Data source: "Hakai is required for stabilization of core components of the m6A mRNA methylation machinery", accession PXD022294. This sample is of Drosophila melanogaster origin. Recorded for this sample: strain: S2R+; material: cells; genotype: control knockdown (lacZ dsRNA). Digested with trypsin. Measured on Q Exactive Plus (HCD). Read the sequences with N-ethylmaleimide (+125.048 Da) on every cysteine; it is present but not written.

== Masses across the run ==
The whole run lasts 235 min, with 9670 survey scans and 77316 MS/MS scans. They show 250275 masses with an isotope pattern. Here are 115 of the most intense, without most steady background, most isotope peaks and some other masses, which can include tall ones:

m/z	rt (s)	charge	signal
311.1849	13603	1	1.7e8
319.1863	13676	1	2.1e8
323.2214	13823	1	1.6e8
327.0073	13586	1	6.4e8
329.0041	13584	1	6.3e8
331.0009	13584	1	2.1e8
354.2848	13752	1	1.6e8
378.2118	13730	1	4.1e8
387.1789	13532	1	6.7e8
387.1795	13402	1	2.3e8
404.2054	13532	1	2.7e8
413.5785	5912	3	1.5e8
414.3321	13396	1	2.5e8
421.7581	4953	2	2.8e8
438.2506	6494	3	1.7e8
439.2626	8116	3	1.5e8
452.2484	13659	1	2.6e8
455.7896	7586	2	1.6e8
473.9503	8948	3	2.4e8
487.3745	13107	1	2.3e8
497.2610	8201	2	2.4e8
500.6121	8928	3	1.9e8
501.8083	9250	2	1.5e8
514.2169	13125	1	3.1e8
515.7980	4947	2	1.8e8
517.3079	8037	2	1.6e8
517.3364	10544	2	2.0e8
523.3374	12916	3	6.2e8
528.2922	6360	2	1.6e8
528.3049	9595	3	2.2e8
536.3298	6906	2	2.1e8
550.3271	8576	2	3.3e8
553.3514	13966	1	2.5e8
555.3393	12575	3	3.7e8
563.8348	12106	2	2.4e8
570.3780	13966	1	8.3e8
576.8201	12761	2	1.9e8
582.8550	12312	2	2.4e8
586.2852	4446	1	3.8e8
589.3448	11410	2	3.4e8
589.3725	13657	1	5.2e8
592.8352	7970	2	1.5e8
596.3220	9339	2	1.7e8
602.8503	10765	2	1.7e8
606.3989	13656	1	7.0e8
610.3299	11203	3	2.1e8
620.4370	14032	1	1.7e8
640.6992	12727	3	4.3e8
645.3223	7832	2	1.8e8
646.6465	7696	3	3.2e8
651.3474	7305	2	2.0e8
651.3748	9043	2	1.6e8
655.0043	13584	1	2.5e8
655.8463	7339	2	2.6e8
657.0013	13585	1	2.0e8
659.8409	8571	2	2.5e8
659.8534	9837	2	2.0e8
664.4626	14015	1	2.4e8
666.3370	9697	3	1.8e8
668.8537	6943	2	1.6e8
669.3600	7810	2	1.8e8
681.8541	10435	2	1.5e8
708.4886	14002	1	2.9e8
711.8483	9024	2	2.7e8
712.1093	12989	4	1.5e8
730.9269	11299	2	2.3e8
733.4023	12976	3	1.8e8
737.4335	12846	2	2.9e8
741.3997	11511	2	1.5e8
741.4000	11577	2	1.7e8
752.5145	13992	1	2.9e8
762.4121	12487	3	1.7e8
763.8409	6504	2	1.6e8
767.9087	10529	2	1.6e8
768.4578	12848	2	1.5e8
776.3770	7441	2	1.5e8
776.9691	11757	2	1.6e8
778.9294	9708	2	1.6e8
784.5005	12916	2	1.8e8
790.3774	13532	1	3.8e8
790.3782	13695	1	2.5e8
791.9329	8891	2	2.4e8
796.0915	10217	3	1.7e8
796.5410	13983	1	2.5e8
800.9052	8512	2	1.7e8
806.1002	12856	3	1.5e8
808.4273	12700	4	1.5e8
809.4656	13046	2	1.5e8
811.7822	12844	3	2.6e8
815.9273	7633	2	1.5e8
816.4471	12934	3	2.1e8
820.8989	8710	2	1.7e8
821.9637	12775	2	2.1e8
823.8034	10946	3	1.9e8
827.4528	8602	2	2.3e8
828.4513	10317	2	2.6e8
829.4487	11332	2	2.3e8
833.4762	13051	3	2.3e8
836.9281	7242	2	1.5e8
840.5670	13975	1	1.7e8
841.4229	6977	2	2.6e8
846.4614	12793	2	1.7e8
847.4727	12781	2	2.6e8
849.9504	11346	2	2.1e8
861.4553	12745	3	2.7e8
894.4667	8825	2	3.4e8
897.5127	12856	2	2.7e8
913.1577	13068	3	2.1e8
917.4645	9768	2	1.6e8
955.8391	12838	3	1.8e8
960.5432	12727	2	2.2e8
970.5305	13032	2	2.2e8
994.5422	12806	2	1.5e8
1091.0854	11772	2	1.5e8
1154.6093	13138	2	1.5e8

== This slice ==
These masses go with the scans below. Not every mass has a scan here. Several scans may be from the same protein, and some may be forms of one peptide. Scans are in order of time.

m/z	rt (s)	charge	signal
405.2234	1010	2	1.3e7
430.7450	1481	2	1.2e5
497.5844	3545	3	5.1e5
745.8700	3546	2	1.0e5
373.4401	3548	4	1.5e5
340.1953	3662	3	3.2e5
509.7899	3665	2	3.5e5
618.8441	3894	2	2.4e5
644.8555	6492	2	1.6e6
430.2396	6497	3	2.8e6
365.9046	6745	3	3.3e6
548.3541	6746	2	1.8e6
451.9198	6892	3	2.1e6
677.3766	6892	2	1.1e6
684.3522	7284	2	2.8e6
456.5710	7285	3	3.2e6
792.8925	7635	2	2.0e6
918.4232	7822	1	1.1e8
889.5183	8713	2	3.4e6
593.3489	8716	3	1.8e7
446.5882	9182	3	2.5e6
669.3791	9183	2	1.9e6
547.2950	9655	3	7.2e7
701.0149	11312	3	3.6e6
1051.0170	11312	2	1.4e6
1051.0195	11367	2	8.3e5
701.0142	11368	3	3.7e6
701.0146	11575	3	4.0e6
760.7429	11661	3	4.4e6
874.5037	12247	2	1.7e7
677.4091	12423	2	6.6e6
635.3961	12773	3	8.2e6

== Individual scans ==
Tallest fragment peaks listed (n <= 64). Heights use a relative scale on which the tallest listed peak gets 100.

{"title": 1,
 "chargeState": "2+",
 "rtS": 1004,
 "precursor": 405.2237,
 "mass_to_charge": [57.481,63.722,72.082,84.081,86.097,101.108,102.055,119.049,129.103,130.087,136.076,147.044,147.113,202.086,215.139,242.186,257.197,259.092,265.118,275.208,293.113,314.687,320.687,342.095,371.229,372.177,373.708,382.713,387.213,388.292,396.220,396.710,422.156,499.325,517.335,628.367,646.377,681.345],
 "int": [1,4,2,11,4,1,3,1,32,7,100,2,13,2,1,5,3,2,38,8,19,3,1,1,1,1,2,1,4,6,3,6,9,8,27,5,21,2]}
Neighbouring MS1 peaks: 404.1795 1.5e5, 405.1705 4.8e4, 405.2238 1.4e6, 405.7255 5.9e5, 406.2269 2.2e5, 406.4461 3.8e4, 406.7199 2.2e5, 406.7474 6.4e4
Matches:
1) YESGLIK (prob. 0.30)
2) YESILGK (prob. 0.20)
3) other (prob. 0.50)
The evidence is split between these peptides.
From: Odorant receptor 67b (Or67b, Q9VT20), if the peptide is right
Annotation for the first candidate: 147.113 y1; 517.335 y5; 646.377 y6; 293.113 b2; 129.103 y1-H2O; 130.087 y1-NH3; 242.186 y2-H2O; 499.325 y5-H2O; 628.367 y6-H2O; 314.687 y6-H2O²⁺; 265.118 a2; 396.220 p-H2O²⁺; 396.710 p-NH3²⁺; 371.229 internal SGLI; 84.081 immonium K-NH3; 86.097 immonium L/I; 101.108 immonium K; 102.055 immonium E; 136.076 immonium Y

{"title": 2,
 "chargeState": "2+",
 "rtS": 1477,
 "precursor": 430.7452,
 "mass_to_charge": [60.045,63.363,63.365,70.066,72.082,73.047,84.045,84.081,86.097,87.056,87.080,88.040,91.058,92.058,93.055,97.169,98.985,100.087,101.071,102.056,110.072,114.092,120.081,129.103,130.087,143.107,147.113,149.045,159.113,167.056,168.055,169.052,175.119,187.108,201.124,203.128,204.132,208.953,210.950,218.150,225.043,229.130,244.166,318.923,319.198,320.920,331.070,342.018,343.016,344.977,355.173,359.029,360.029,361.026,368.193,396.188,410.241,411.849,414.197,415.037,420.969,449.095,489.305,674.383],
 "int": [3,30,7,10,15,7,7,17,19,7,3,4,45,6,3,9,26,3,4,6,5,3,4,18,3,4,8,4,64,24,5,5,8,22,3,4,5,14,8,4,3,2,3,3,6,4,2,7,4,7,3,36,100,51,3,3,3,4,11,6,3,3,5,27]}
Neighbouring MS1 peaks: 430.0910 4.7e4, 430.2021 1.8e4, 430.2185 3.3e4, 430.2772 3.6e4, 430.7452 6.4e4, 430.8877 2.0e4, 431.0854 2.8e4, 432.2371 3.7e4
Matches:
1) SVGQAVTAK (prob. 0.99)
From: Scribbler, isoform J (sbb, A0A0B4KEU2)
Annotation: 147.113 y1; 218.150 y2; 319.198 y3; 489.305 y5; 674.383 y7; 187.108 b2; 129.103 y1-H2O; 130.087 y1-NH3; 201.124 y2-NH3; 60.045 a1; 159.113 a2; 72.082 immonium V; 84.045 immonium Q-NH3; 84.081 immonium K-NH3; 101.071 immonium Q

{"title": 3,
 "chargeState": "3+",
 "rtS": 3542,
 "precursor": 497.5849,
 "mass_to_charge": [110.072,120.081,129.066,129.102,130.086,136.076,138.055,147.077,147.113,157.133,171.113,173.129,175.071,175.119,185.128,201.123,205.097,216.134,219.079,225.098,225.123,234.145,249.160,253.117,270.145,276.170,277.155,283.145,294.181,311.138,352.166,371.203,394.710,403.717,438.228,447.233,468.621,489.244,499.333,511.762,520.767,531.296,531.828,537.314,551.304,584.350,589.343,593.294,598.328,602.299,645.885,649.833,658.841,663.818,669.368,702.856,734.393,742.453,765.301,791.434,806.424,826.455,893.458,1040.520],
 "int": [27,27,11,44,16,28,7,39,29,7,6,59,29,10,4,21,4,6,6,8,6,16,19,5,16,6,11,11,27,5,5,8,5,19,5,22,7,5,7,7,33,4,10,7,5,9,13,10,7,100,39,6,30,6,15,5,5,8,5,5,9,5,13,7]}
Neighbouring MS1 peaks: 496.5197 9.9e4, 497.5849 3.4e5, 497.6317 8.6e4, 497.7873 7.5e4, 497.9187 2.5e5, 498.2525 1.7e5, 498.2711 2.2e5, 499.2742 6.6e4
Matches:
1) SSIYFSHAQVHSK (prob. 0.99)
From: Scribbler, isoform J (sbb, A0A0B4KEU2)
Annotation: 147.113 y1; 234.145 y2; 371.203 y3; 598.328 y5; 669.368 y6; 806.424 y7; 403.717 y7²⁺; 893.458 y8; 447.233 y8²⁺; 1040.520 y9; 520.767 y9²⁺; 602.299 y10²⁺; 658.841 y11²⁺; 175.071 b2; 129.102 y1-H2O; 130.086 y1-NH3; 216.134 y2-H2O; 394.710 y7-H2O²⁺; 438.228 y8-H2O²⁺; 511.762 y9-H2O²⁺; 593.294 y10-H2O²⁺; 649.833 y11-H2O²⁺; 270.145 b3-H2O; 663.818 b12-H2O²⁺; 147.077 a2; 173.129 internal SI-CO; 201.123 internal SI; 225.098 internal SH; 249.160 internal IY-CO; 277.155 internal IY; 283.145 internal YF-CO; 311.138 internal YF; 110.072 immonium H; 120.081 immonium F; 136.076 immonium Y

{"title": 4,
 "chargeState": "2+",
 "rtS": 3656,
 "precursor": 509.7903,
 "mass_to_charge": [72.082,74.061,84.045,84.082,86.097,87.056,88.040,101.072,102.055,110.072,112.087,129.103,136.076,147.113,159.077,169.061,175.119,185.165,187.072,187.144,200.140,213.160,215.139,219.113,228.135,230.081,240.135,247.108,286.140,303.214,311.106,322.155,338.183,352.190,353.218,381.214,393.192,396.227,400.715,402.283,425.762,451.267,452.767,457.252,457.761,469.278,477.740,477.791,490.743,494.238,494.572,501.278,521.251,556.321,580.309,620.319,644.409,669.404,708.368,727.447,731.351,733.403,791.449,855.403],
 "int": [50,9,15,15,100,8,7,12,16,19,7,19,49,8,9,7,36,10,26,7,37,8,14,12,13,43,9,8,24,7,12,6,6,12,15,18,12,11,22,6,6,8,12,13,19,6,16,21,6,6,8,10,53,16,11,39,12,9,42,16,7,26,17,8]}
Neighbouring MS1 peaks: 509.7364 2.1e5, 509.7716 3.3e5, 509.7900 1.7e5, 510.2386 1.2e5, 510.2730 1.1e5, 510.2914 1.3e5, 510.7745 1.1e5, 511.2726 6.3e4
Matches:
1) NLM[+15.9949]EIVKR (prob. 0.99)
From: AP-3 complex subunit delta (g, P54362)
Annotation: 175.119 y1; 303.214 y2; 402.283 y3; 644.409 y5; 791.449 y6; 396.227 y6²⁺; 452.767 y7²⁺; 228.135 b2; 727.447 y6-CH4SO; 87.056 a1; 200.140 a2; 477.791 p-CH4SO²⁺; 501.278 p-NH3²⁺; 72.082 immonium V; 84.045 immonium E-H2O; 84.082 immonium K-NH3; 86.097 immonium L/I; 102.055 immonium E; 112.087 immonium R-NH3
Likely co-fragmented peptide: EGVLVQAM[+15.9949]R/2 at m/z 509.77, with 187.072 b2; 286.140 b3; 322.155 y2; 393.192 y3; 521.251 y4; 620.319 y5; 733.403 y6

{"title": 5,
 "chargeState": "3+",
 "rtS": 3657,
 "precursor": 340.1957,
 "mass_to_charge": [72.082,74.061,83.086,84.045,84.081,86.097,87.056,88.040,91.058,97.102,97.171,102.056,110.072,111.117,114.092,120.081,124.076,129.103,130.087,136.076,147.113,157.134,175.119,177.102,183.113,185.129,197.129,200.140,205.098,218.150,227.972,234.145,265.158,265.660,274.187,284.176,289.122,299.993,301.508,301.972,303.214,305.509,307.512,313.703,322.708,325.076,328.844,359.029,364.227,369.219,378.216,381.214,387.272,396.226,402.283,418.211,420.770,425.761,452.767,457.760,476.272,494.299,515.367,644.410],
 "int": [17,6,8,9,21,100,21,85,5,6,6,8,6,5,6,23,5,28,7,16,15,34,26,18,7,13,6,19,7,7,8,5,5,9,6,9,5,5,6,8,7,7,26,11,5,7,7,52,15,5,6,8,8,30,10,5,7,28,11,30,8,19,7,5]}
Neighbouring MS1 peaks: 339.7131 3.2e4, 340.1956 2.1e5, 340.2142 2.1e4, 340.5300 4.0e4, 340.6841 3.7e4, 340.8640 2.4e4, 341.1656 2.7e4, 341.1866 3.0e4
The same neutral mass as scan 4, at another charge and at about the same time. The peaks in common include scan 4's y1, y2, y3, y5, y6²⁺ and y7²⁺.
Matches:
1) NLM[+15.9949]EIVKR (prob. 0.99)
From: AP-3 complex subunit delta (g, P54362)
Annotation: 175.119 y1; 303.214 y2; 402.283 y3; 515.367 y4; 644.410 y5; 322.708 y5²⁺; 396.226 y6²⁺; 452.767 y7²⁺; 313.703 y5-H2O²⁺; 364.227 y6-CH4SO²⁺; 420.770 y7-CH4SO²⁺; 87.056 a1; 200.140 a2; 72.082 immonium V; 84.045 immonium E-H2O; 84.081 immonium K-NH3; 86.097 immonium L/I; 102.056 immonium E

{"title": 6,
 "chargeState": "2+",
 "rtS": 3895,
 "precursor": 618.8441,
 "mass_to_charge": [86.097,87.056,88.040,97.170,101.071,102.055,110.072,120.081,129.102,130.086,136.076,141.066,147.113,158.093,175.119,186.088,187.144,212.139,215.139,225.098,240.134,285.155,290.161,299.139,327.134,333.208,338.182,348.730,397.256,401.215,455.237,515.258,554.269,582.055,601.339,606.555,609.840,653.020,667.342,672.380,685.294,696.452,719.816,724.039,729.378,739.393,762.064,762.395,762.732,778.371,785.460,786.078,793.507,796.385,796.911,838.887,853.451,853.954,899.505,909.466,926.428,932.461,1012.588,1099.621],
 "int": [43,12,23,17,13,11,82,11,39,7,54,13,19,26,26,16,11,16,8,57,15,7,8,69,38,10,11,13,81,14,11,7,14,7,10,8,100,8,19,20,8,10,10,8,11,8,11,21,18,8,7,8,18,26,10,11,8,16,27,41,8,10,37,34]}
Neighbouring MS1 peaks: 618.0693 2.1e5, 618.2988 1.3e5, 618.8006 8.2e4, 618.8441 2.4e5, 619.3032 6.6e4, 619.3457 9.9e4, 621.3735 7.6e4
Matches:
1) HSINLAVQQAR (prob. 0.99)
From: Scribbler, isoform J (sbb, A0A0B4KEU2)
Annotation: 175.119 y1; 601.339 y5; 672.380 y6; 785.460 y7; 899.505 y8; 1012.588 y9; 1099.621 y10; 225.098 b2; 338.182 b3; 158.093 y1-NH3; 609.840 p-H2O²⁺; 86.097 immonium L/I; 87.056 immonium N; 101.071 immonium Q; 110.072 immonium H

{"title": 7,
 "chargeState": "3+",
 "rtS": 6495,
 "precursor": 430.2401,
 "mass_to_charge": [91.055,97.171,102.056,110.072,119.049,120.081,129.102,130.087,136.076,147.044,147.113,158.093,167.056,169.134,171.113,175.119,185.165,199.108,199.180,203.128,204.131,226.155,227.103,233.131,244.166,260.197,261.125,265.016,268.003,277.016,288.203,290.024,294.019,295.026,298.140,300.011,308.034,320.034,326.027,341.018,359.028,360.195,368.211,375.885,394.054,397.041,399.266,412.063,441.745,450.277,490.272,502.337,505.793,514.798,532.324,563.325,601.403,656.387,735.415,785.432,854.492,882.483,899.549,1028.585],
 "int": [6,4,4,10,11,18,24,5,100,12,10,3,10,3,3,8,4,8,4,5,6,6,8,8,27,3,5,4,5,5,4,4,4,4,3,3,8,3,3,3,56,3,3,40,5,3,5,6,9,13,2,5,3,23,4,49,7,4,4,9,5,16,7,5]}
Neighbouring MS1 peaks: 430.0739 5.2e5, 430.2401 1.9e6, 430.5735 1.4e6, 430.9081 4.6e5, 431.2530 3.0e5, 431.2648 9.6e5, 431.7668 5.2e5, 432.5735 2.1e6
Matches:
1) YPEALRPAFPK (prob. 0.99)
From: AP-3 complex subunit delta (g, P54362)
Annotation: 147.113 y1; 244.166 y2; 899.549 y8; 450.277 y8²⁺; 1028.585 y9; 514.798 y9²⁺; 563.325 y10²⁺; 375.885 y10³⁺; 261.125 b2; 129.102 y1-H2O; 130.087 y1-NH3; 226.155 y2-H2O; 505.793 y9-H2O²⁺; 233.131 a2; 199.108 internal PE-CO; 227.103 internal PE; 298.140 internal PEA; 102.056 immonium E; 120.081 immonium F; 136.076 immonium Y

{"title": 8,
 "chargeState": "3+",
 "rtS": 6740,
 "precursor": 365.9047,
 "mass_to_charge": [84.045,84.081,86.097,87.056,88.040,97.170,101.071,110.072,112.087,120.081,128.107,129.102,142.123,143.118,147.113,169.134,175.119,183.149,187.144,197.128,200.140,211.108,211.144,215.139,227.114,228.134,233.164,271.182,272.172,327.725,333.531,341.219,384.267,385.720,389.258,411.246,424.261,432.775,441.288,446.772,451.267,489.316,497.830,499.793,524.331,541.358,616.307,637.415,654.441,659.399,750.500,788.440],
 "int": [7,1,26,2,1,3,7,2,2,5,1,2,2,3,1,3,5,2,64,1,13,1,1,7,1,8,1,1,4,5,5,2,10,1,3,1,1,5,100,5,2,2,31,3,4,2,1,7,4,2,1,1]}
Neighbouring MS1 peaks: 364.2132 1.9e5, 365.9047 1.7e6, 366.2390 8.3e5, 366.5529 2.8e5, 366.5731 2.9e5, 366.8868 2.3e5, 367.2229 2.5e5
Matches:
1) TLNILLRPR (prob. 0.99)
From: AP-3 complex subunit delta (g, P54362)
Annotation: 175.119 y1; 272.172 y2; 541.358 y4; 271.182 y4²⁺; 654.441 y5; 327.725 y5²⁺; 384.267 y6²⁺; 441.288 y7²⁺; 497.830 y8²⁺; 215.139 b2; 411.246 y3-NH3; 524.331 y4-NH3; 637.415 y5-NH3; 750.500 y6-NH3; 432.775 y7-NH3²⁺; 489.316 y8-NH3²⁺; 197.128 b2-H2O; 187.144 a2; 200.140 internal LN-CO; 228.134 internal LN; 341.219 internal LNI; 86.097 immonium L/I; 87.056 immonium N; 112.087 immonium R-NH3

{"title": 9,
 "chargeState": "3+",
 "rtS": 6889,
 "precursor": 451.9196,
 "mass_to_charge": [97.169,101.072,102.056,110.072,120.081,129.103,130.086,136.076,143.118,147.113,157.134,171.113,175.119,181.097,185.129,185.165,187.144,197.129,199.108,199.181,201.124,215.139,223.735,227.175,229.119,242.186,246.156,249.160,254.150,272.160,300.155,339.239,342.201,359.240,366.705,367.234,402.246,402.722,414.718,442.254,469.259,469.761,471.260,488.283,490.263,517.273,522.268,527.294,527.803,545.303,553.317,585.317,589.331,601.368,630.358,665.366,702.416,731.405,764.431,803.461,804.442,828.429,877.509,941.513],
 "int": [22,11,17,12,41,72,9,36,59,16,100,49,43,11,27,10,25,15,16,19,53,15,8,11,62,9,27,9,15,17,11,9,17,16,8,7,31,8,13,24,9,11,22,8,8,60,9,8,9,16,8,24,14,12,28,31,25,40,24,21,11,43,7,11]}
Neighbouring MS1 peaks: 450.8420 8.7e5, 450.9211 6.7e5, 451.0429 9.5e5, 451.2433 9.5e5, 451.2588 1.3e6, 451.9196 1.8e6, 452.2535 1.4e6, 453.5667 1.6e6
Matches:
1) ALDLLYGM[+15.9949]VSKK (prob. 0.99)
From: AP-3 complex subunit delta (g, P54362)
Annotation: 147.113 y1; 665.366 y6; 828.429 y7; 414.718 y7²⁺; 941.513 y8; 471.260 y8²⁺; 527.803 y9²⁺; 585.317 y10²⁺; 185.129 b2; 300.155 b3; 129.103 y1-H2O; 130.086 y1-NH3; 601.368 y6-CH4SO; 764.431 y7-CH4SO; 553.317 y10-CH4SO²⁺; 157.134 a2; 272.160 a3; 342.201 internal LDL; 136.076 immonium Y

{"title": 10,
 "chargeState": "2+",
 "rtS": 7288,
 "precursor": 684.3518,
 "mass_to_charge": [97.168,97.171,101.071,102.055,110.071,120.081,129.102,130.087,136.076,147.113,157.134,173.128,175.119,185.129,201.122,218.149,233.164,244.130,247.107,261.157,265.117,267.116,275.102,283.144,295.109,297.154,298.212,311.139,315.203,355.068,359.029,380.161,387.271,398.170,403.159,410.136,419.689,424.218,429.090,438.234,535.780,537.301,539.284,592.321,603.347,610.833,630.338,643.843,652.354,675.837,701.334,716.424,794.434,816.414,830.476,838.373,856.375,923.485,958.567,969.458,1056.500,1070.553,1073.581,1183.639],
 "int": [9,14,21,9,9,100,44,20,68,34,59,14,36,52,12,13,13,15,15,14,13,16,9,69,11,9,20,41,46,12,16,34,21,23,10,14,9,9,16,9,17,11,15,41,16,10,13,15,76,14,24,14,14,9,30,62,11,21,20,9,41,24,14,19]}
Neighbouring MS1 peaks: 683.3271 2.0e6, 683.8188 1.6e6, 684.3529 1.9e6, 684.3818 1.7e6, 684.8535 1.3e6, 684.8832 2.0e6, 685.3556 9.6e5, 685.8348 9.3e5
Matches:
1) M[+15.9949]FDKNLTDLVR (prob. 0.99)
From: AP-3 complex subunit delta (g, P54362)
Annotation: 175.119 y1; 387.271 y3; 603.347 y5; 716.424 y6; 830.476 y7; 958.567 y8; 1073.581 y9; 537.301 y9²⁺; 610.833 y10²⁺; 295.109 b2; 410.136 b3; 267.116 a2; 652.354 p-CH4SO²⁺; 675.837 p-NH3²⁺; 120.081 immonium F

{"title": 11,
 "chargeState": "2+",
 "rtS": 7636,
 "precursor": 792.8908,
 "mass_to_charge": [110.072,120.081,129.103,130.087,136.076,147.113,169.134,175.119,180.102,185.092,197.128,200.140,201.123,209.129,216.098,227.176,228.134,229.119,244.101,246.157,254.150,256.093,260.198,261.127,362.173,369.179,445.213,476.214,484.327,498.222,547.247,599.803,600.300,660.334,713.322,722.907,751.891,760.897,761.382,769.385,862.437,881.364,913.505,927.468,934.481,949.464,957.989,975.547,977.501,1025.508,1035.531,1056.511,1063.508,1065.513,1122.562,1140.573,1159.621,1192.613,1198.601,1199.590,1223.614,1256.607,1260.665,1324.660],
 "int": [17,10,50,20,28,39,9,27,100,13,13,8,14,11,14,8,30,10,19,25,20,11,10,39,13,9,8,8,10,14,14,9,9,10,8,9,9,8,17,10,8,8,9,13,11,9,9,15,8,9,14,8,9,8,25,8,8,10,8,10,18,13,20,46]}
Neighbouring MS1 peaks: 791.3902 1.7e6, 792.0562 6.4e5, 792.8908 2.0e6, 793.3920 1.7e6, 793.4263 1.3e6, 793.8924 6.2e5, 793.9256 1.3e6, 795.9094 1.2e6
Matches:
1) LM[+15.9949]TTSTNNWM[+15.9949]LIK (prob. 0.99)
From: AP-3 complex subunit delta (g, P54362)
Annotation: 147.113 y1; 260.198 y2; 934.481 y7; 1035.531 y8; 1122.562 y9; 1223.614 y10; 1324.660 y11; 261.127 b2; 362.173 b3; 129.103 y1-H2O; 130.087 y1-NH3; 1260.665 y11-CH4SO; 197.128 b2-CH4SO; 445.213 b4-H2O; 760.897 p-CH4SO²⁺

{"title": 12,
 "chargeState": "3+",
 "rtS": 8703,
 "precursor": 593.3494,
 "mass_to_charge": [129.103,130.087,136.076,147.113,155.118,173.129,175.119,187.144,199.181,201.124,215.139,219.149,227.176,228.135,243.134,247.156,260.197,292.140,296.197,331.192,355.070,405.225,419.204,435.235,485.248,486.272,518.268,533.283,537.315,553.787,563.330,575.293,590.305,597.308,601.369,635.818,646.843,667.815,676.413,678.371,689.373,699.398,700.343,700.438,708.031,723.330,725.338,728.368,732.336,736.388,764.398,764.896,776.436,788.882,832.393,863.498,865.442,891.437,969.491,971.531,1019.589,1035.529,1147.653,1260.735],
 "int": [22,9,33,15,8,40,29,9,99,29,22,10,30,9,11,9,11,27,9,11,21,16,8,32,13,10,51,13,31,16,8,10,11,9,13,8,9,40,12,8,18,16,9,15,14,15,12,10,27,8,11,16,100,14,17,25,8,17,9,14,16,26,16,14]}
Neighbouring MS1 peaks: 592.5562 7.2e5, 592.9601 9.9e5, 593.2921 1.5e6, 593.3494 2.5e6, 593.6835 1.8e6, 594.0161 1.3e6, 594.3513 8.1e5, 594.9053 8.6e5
Matches:
1) LLPGHIQGVYVQNVIK (prob. 0.99)
From: AP-3 complex subunit delta (g, P54362)
Annotation: 147.113 y1; 260.197 y2; 601.369 y5; 700.438 y6; 863.498 y7; 1019.589 y9; 1147.653 y10; 1260.735 y11; 699.398 y12²⁺; 776.436 y14²⁺; 227.176 b2; 129.103 y1-H2O; 130.087 y1-NH3; 199.181 a2; 292.140 internal PGH; 405.225 internal LPGH; 533.283 internal PGHIQ; 590.305 internal PGHIQG; 136.076 immonium Y

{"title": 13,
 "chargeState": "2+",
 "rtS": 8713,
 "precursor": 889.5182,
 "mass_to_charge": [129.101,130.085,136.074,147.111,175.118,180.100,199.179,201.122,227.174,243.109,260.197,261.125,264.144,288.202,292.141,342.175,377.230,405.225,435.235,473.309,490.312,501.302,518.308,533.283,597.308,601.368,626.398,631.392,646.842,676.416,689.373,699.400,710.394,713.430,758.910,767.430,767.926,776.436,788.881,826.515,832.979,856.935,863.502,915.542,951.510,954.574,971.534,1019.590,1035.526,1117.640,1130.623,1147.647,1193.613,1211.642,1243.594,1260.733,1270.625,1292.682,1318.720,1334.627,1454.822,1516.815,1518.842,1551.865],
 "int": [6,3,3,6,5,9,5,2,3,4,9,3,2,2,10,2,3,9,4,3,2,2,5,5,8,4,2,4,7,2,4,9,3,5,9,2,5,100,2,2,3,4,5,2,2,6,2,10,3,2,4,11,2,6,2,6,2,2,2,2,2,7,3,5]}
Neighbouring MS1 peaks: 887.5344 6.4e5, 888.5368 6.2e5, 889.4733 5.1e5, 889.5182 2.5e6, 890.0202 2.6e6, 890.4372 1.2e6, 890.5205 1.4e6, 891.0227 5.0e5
Same neutral mass as scan 12, at another charge and at about the same time. Shared peaks include that scan's y2, y5, y7, y9, y10, y11, y12²⁺ and y14²⁺.
Matches:
1) LLPGHIQGVYVQNVIK (prob. 0.99)
From: AP-3 complex subunit delta (g, P54362)
Annotation: 147.111 y1; 260.197 y2; 473.309 y4; 601.368 y5; 863.502 y7; 1019.590 y9; 1147.647 y10; 1260.733 y11; 699.400 y12²⁺; 1454.822 y13; 1551.865 y14; 776.436 y14²⁺; 832.979 y15²⁺; 227.174 b2; 518.308 b5; 631.392 b6; 915.542 b9; 710.394 b13²⁺; 1518.842 b14; 129.101 y1-H2O; 130.085 y1-NH3; 1130.623 y10-NH3; 767.926 y14-NH3²⁺; 199.179 a2; 490.312 a5; 243.109 internal QN; 292.141 internal PGH; 342.175 internal VQN; 405.225 internal LPGH; 533.283 internal PGHIQ; 136.074 immonium Y

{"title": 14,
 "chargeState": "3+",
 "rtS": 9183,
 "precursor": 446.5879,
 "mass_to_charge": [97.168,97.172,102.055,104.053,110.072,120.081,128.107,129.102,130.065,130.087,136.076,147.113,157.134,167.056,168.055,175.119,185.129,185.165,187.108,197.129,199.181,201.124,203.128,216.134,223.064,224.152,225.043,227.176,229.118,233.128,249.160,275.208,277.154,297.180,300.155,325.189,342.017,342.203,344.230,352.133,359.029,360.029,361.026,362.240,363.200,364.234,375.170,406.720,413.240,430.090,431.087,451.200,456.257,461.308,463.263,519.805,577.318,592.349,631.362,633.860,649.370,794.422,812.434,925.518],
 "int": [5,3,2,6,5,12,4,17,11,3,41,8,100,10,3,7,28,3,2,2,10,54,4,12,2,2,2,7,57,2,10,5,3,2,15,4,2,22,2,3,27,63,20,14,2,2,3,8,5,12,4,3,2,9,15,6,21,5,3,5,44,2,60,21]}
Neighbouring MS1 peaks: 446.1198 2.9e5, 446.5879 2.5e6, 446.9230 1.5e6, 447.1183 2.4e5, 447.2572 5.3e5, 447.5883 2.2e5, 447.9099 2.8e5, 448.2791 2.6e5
Compared with scan 9, the neutral mass is about 16.00 Da lighter. Recurring here: that scan's b2, b3 and y1. Shifted by that mass, divided by the ion's charge: scan 9's y6 to 649.370, y7 to 812.434, y7²⁺ to 406.720, y8 to 925.518, y8²⁺ to 463.263.
Matches:
1) ALDLLYGMVSKK (prob. 0.99)
From: AP-3 complex subunit delta (g, P54362)
Annotation: 147.113 y1; 275.208 y2; 362.240 y3; 461.308 y4; 592.349 y5; 649.370 y6; 325.189 y6²⁺; 812.434 y7; 406.720 y7²⁺; 925.518 y8; 463.263 y8²⁺; 519.805 y9²⁺; 577.318 y10²⁺; 633.860 y11²⁺; 185.129 b2; 300.155 b3; 413.240 b4; 129.102 y1-H2O; 130.087 y1-NH3; 344.230 y3-H2O; 631.362 y6-H2O; 794.422 y7-H2O; 157.134 a2; 187.108 internal VS; 199.181 internal LL-CO; 201.124 internal LD-CO; 216.134 internal SK; 227.176 internal LL; 229.118 internal LD; 249.160 internal LY-CO; 277.154 internal LY; 342.203 internal LDL; 352.133 internal YGM; 375.170 internal GMVS; 451.200 internal YGMV; 104.053 immonium M; 136.076 immonium Y

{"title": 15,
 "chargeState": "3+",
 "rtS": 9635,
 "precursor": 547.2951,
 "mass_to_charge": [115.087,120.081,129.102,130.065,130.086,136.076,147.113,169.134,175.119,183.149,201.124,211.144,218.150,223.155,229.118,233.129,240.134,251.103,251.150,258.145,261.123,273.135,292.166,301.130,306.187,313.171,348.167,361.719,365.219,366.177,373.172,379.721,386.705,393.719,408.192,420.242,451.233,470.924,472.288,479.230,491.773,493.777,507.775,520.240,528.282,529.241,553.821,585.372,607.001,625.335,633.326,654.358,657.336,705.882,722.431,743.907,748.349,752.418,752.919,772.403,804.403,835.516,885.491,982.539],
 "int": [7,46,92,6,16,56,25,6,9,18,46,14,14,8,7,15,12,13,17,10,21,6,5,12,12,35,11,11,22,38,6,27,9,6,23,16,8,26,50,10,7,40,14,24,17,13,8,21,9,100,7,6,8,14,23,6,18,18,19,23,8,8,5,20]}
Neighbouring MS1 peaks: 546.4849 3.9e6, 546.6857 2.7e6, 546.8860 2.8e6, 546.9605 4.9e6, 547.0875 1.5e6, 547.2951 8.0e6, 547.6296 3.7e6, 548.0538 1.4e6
Matches: unidentified
Several fragments fit a peptide of similar m/z: DLHYKPLFPYFAK/3 at m/z 546.96, with 147.113 y1; 218.150 y2; 229.118 b2; 365.219 y3; 366.177 b3; 528.282 y4; 529.241 b4; 625.335 y5; 657.336 b5; 772.403 y6; 885.491 y7; 982.539 y8

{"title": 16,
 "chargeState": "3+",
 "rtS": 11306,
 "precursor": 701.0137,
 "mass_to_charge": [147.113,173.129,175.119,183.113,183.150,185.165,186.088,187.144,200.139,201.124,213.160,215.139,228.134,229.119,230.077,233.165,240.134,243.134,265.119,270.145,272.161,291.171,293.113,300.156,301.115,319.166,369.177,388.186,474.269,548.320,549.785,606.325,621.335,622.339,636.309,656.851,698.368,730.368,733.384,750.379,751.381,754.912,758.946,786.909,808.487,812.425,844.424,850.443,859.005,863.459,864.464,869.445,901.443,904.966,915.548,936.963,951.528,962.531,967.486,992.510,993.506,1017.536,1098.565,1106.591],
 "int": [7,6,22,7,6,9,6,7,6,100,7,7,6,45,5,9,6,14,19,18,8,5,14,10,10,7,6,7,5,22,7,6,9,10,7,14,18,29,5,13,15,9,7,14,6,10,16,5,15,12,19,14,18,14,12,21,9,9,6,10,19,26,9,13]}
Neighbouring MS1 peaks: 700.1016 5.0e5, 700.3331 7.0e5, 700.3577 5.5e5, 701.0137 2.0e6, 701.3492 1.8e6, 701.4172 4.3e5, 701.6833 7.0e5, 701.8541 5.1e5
Matches:
1) DLANDIM[+15.9949]TLM[+15.9949]SSTKPYLR (prob. 0.99)
From: AP-3 complex subunit delta (g, P54362)
Annotation: 175.119 y1; 548.320 y4; 951.528 y8; 1098.565 y9; 549.785 y9²⁺; 606.325 y10²⁺; 656.851 y11²⁺; 730.368 y12²⁺; 786.909 y13²⁺; 844.424 y14²⁺; 901.443 y15²⁺; 936.963 y16²⁺; 993.506 y17²⁺; 229.119 b2; 300.156 b3; 698.368 y12-CH4SO²⁺; 754.912 y13-CH4SO²⁺; 812.425 y14-CH4SO²⁺; 869.445 y15-CH4SO²⁺; 904.966 y16-CH4SO²⁺; 201.124 a2; 272.161 a3; 186.088 internal AN; 187.144 internal TL-CO; 215.139 internal TL; 230.077 internal ND; 301.115 internal AND

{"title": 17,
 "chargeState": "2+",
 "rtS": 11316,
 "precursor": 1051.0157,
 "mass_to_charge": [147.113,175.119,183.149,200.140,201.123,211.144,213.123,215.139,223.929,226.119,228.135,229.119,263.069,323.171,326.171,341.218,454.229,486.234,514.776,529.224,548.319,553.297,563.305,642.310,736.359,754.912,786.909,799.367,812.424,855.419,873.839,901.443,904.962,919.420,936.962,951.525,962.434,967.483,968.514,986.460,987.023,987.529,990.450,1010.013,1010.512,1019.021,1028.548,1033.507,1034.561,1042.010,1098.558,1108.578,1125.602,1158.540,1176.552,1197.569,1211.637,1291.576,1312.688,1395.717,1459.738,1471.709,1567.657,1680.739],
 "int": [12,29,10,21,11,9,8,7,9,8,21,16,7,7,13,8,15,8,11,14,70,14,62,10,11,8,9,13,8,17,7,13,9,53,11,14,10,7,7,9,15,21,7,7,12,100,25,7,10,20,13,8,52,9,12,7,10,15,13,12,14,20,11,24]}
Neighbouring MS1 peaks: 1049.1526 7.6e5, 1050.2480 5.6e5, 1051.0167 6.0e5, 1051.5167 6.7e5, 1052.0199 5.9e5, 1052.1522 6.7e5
Same neutral mass as scan 16, in a different charge state and at about the same time. Shared peaks include scan 16's b2, y1, y4, y8, y9, y13²⁺, y15²⁺ and y16²⁺.
Matches:
1) DLANDIM[+15.9949]TLM[+15.9949]SSTKPYLR (prob. 0.99)
From: AP-3 complex subunit delta (g, P54362)
Annotation: 175.119 y1; 548.319 y4; 951.525 y8; 1098.558 y9; 1211.637 y10; 1312.688 y11; 1459.738 y12; 786.909 y13²⁺; 901.443 y15²⁺; 936.962 y16²⁺; 229.119 b2; 529.224 b5; 642.310 b6; 1034.561 y9-CH4SO; 754.912 y13-CH4SO²⁺; 904.962 y16-CH4SO²⁺; 986.460 b9-NH3; 201.123 a2; 1019.021 p-CH4SO²⁺; 1042.010 p-H2O²⁺

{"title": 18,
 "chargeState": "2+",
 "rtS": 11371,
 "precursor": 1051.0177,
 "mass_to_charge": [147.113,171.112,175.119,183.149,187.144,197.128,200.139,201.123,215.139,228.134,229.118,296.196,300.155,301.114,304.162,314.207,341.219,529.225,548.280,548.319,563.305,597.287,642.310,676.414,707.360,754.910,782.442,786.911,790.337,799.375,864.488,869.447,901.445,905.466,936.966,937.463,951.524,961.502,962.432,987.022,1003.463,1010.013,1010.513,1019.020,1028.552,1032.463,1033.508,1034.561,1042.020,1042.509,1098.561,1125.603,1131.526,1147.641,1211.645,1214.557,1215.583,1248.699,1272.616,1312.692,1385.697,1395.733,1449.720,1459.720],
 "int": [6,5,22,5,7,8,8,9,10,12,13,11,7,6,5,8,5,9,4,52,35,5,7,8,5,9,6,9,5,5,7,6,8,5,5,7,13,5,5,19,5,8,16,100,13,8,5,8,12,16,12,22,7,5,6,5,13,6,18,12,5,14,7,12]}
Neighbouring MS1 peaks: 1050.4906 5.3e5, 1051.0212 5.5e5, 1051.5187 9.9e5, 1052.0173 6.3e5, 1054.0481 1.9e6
The same neutral mass as scan 16, at another charge. Recurring here: that scan's b3, y1, y4, y8, y9, y13²⁺, y15²⁺ and y16²⁺.
Matches:
1) DLANDIM[+15.9949]TLM[+15.9949]SSTKPYLR (prob. 0.99)
From: AP-3 complex subunit delta (g, P54362)
Annotation: 175.119 y1; 548.319 y4; 676.414 y5; 864.488 y7; 951.524 y8; 1098.561 y9; 1211.645 y10; 1312.692 y11; 1459.720 y12; 786.911 y13²⁺; 901.445 y15²⁺; 936.966 y16²⁺; 229.118 b2; 300.155 b3; 529.225 b5; 642.310 b6; 1034.561 y9-CH4SO; 1147.641 y10-CH4SO; 1248.699 y11-CH4SO; 1395.733 y12-CH4SO; 754.910 y13-CH4SO²⁺; 869.447 y15-CH4SO²⁺; 201.123 a2; 1019.020 p-CH4SO²⁺; 1042.020 p-H2O²⁺; 1042.509 p-NH3²⁺; 301.114 internal AND; 937.463 y16²⁺ isotope

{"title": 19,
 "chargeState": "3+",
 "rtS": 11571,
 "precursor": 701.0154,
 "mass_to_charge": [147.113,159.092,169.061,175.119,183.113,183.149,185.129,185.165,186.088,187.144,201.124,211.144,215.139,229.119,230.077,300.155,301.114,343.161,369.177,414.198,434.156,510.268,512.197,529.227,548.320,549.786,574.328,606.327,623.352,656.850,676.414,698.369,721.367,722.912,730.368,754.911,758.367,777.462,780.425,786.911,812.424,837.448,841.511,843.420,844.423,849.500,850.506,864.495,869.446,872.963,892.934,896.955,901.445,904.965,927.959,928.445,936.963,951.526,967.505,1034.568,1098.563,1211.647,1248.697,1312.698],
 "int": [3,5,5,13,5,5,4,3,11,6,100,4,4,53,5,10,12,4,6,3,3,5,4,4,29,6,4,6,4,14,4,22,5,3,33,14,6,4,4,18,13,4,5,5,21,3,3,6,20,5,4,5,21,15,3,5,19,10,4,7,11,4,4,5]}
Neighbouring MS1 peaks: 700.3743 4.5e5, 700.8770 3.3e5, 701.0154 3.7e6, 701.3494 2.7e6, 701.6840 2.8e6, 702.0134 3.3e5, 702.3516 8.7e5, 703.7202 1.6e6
Same neutral mass as scan 18, at another charge, but 3 min later. The peaks in common include scan 18's y7, y8, y9, y10, y11, y13²⁺, y15²⁺ and y16²⁺.
Matches:
1) DLANDIM[+15.9949]TLM[+15.9949]SSTKPYLR (prob. 0.99)
From: AP-3 complex subunit delta (g, P54362)
Annotation: 175.119 y1; 548.320 y4; 676.414 y5; 777.462 y6; 864.495 y7; 951.526 y8; 1098.563 y9; 549.786 y9²⁺; 1211.647 y10; 606.327 y10²⁺; 1312.698 y11; 656.850 y11²⁺; 730.368 y12²⁺; 786.911 y13²⁺; 844.423 y14²⁺; 901.445 y15²⁺; 936.963 y16²⁺; 229.119 b2; 300.155 b3; 414.198 b4; 529.227 b5; 1034.568 y9-CH4SO; 574.328 y10-CH4SO²⁺; 1248.697 y11-CH4SO; 698.369 y12-CH4SO²⁺; 721.367 y12-H2O²⁺; 754.911 y13-CH4SO²⁺; 812.424 y14-CH4SO²⁺; 869.446 y15-CH4SO²⁺; 892.934 y15-NH3²⁺; 904.965 y16-CH4SO²⁺; 927.959 y16-H2O²⁺; 928.445 y16-NH3²⁺; 512.197 b5-NH3; 201.124 a2; 185.129 internal LA; 186.088 internal AN; 187.144 internal TL-CO; 215.139 internal TL; 230.077 internal ND; 301.114 internal AND; 343.161 internal NDI

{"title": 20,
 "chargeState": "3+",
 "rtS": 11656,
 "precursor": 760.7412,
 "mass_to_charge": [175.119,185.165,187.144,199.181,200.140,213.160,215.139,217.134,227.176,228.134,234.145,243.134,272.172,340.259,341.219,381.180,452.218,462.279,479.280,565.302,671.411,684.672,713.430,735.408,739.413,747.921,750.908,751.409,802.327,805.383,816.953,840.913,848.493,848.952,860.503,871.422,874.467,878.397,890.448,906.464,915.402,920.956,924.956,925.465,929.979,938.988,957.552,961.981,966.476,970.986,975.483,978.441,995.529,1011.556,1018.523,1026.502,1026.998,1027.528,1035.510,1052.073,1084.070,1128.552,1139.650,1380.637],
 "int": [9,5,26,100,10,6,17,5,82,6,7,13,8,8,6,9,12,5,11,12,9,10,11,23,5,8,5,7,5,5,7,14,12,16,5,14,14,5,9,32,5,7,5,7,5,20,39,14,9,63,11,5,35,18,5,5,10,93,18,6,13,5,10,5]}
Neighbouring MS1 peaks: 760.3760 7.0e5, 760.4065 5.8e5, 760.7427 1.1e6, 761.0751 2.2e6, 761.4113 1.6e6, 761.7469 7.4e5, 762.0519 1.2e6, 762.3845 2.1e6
Matches:
1) ILIEDSDQNLKYLGLLAM[+15.9949]SK (prob. 0.99)
From: AP-3 complex subunit delta (g, P54362)
Annotation: 234.145 y2; 381.180 y3; 452.218 y4; 565.302 y5; 735.408 y7; 848.493 y8; 1011.556 y9; 1139.650 y10; 747.921 y13²⁺; 848.952 y15²⁺; 906.464 y16²⁺; 970.986 y17²⁺; 1027.528 y18²⁺; 1084.070 y19²⁺; 227.176 b2; 340.259 b3; 671.411 y7-CH4SO; 739.413 y13-NH3²⁺; 816.953 y15-CH4SO²⁺; 874.467 y16-CH4SO²⁺; 938.988 y17-CH4SO²⁺; 961.981 y17-H2O²⁺; 995.529 y18-CH4SO²⁺; 1018.523 y18-H2O²⁺; 1052.073 y19-CH4SO²⁺; 199.181 a2; 200.140 internal NL-CO; 215.139 internal IE-CO; 228.134 internal NL; 243.134 internal IE

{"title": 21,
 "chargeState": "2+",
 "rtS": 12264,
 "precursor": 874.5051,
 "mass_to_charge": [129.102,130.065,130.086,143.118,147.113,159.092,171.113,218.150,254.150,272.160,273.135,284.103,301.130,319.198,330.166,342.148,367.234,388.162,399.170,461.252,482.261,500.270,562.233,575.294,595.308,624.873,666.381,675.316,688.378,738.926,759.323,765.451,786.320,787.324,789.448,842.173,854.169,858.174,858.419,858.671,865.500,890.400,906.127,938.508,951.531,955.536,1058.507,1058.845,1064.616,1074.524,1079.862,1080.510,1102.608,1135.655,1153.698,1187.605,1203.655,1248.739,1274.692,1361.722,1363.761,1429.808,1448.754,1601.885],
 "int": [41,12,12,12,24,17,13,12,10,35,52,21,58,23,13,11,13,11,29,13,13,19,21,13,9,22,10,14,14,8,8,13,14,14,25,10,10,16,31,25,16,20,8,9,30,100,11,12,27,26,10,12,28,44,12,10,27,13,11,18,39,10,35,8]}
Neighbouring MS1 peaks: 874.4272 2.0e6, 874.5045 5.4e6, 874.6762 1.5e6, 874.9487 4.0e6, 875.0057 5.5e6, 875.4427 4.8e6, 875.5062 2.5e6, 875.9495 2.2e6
Matches: not identified
Several fragments fit a peptide of similar m/z: NWSSATFPGILNWQK/2 at m/z 874.95, with 147.113 y1; 301.130 b2; 388.162 b3; 461.252 y3; 575.294 y4; 688.378 y5; 955.536 y8; 1102.608 y9; 1203.655 y10; 1274.692 y11; 1361.722 y12; 1448.754 y13

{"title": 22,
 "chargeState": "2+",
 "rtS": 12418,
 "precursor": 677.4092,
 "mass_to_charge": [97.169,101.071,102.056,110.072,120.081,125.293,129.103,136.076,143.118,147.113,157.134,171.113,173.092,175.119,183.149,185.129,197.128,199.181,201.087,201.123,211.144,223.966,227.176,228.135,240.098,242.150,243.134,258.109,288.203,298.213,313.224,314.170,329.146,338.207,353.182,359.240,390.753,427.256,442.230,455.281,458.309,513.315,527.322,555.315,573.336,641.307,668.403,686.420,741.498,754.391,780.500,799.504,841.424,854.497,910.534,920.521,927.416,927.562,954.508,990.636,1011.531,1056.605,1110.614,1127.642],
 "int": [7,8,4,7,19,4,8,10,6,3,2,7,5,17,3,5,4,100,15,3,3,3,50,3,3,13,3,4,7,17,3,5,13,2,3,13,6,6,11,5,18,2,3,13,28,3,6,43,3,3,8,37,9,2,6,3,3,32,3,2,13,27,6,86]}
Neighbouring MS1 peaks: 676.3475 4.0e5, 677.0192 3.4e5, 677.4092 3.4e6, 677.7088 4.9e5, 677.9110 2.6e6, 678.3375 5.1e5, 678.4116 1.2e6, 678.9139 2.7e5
Matches:
1) LIAEQLLDVAIR (prob. 0.99)
From: AP-3 complex subunit delta (g, P54362)
Annotation: 175.119 y1; 288.203 y2; 359.240 y3; 458.309 y4; 573.336 y5; 686.420 y6; 799.504 y7; 927.562 y8; 1056.605 y9; 1127.642 y10; 227.176 b2; 298.213 b3; 427.256 b4; 555.315 b5; 668.403 b6; 910.534 y8-NH3; 455.281 y8-H2O²⁺; 1110.614 y10-NH3; 199.181 a2; 527.322 a5; 143.118 internal VA-CO; 157.134 internal IA-CO; 171.113 internal VA; 173.092 internal AE-CO; 185.129 internal IA; 201.087 internal AE; 240.098 internal EQ-H2O; 242.150 internal QL; 258.109 internal EQ; 314.170 internal IAE; 329.146 internal AEQ; 442.230 internal IAEQ; 101.071 immonium Q; 102.056 immonium E

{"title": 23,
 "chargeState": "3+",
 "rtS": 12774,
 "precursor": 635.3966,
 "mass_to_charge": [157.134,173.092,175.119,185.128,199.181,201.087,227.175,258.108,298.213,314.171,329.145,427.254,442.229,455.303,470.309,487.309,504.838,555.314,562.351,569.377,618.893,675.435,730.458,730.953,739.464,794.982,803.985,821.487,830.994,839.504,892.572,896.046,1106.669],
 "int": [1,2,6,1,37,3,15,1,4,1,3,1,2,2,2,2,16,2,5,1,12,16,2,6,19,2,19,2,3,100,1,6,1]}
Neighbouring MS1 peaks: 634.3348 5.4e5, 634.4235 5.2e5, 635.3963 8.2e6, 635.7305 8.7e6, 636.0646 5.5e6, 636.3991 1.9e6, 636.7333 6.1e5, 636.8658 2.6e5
Against scan 22, this peptide measures about 550.36 Da heavier. The peaks in common include that scan's b2, b3, b4, b5 and y1.
Matches:
1) LIAEQLLDVAIRVPVVR (prob. 0.99)
From: AP-3 complex subunit delta (g, P54362)
Annotation: 175.119 y1; 470.309 y4; 569.377 y5; 455.303 y8²⁺; 504.838 y9²⁺; 562.351 y10²⁺; 618.893 y11²⁺; 675.435 y12²⁺; 739.464 y13²⁺; 803.985 y14²⁺; 839.504 y15²⁺; 896.046 y16²⁺; 227.175 b2; 298.213 b3; 427.254 b4; 555.314 b5; 892.572 y8-NH3; 1106.669 y10-NH3; 730.458 y13-H2O²⁺; 730.953 y13-NH3²⁺; 794.982 y14-H2O²⁺; 830.994 y15-NH3²⁺; 199.181 a2; 157.134 internal IA-CO; 173.092 internal AE-CO; 185.128 internal IA; 201.087 internal AE; 258.108 internal EQ; 314.171 internal IAE; 329.145 internal AEQ; 442.229 internal IAEQ

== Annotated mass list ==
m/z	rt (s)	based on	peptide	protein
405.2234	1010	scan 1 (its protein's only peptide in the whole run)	YESGLIK (only a guess)	Or67b, if the peptide is right (rests on one peptide)
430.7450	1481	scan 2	SVGQAVTAK	sbb
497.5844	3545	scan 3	SSIYFSHAQVHSK	sbb
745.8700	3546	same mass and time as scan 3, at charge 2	SSIYFSHAQVHSK	sbb
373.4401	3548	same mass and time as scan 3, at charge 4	SSIYFSHAQVHSK	sbb
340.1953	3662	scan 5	NLM[+15.9949]EIVKR	g
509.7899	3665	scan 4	NLM[+15.9949]EIVKR	g
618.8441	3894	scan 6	HSINLAVQQAR	sbb
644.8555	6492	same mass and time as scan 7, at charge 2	YPEALRPAFPK	g
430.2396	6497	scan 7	YPEALRPAFPK	g
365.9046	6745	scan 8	TLNILLRPR	g
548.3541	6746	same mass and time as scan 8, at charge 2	TLNILLRPR	g
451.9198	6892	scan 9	ALDLLYGM[+15.9949]VSKK	g
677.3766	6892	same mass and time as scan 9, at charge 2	ALDLLYGM[+15.9949]VSKK	g
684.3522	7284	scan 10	M[+15.9949]FDKNLTDLVR	g
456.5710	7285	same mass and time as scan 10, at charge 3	M[+15.9949]FDKNLTDLVR	g
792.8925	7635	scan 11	LM[+15.9949]TTSTNNWM[+15.9949]LIK	g
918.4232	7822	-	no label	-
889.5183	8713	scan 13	LLPGHIQGVYVQNVIK	g
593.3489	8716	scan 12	LLPGHIQGVYVQNVIK	g
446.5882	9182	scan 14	ALDLLYGMVSKK	g
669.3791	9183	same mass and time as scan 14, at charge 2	ALDLLYGMVSKK	g
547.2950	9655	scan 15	no label	-
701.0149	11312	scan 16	DLANDIM[+15.9949]TLM[+15.9949]SSTKPYLR	g
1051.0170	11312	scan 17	DLANDIM[+15.9949]TLM[+15.9949]SSTKPYLR	g
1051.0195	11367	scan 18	DLANDIM[+15.9949]TLM[+15.9949]SSTKPYLR	g
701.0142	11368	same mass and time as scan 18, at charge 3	DLANDIM[+15.9949]TLM[+15.9949]SSTKPYLR	g
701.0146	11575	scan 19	DLANDIM[+15.9949]TLM[+15.9949]SSTKPYLR	g
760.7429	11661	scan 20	ILIEDSDQNLKYLGLLAM[+15.9949]SK	g
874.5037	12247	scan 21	no label	-
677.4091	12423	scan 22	LIAEQLLDVAIR	g
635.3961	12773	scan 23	LIAEQLLDVAIRVPVVR	g

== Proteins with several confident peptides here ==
- Scans 2, 3 and 6: 3 peptides of Scribbler, isoform J (sbb, A0A0B4KEU2). These scans cover residues 977-989, 1489-1497 and 1850-1860 of its 2330 residues.
- Scans 4, 5, 7, 8, 9, 10, 11, 12, 13, 14, 16, 17, 18, 19, 20, 22 and 23: 11 peptides of AP-3 complex subunit delta (g, P54362). These scans cover residues 14-24, 147-164, 178-188, 229-241, 311-330, 361-380, 438-454 and 501-525 of its 1034 residues.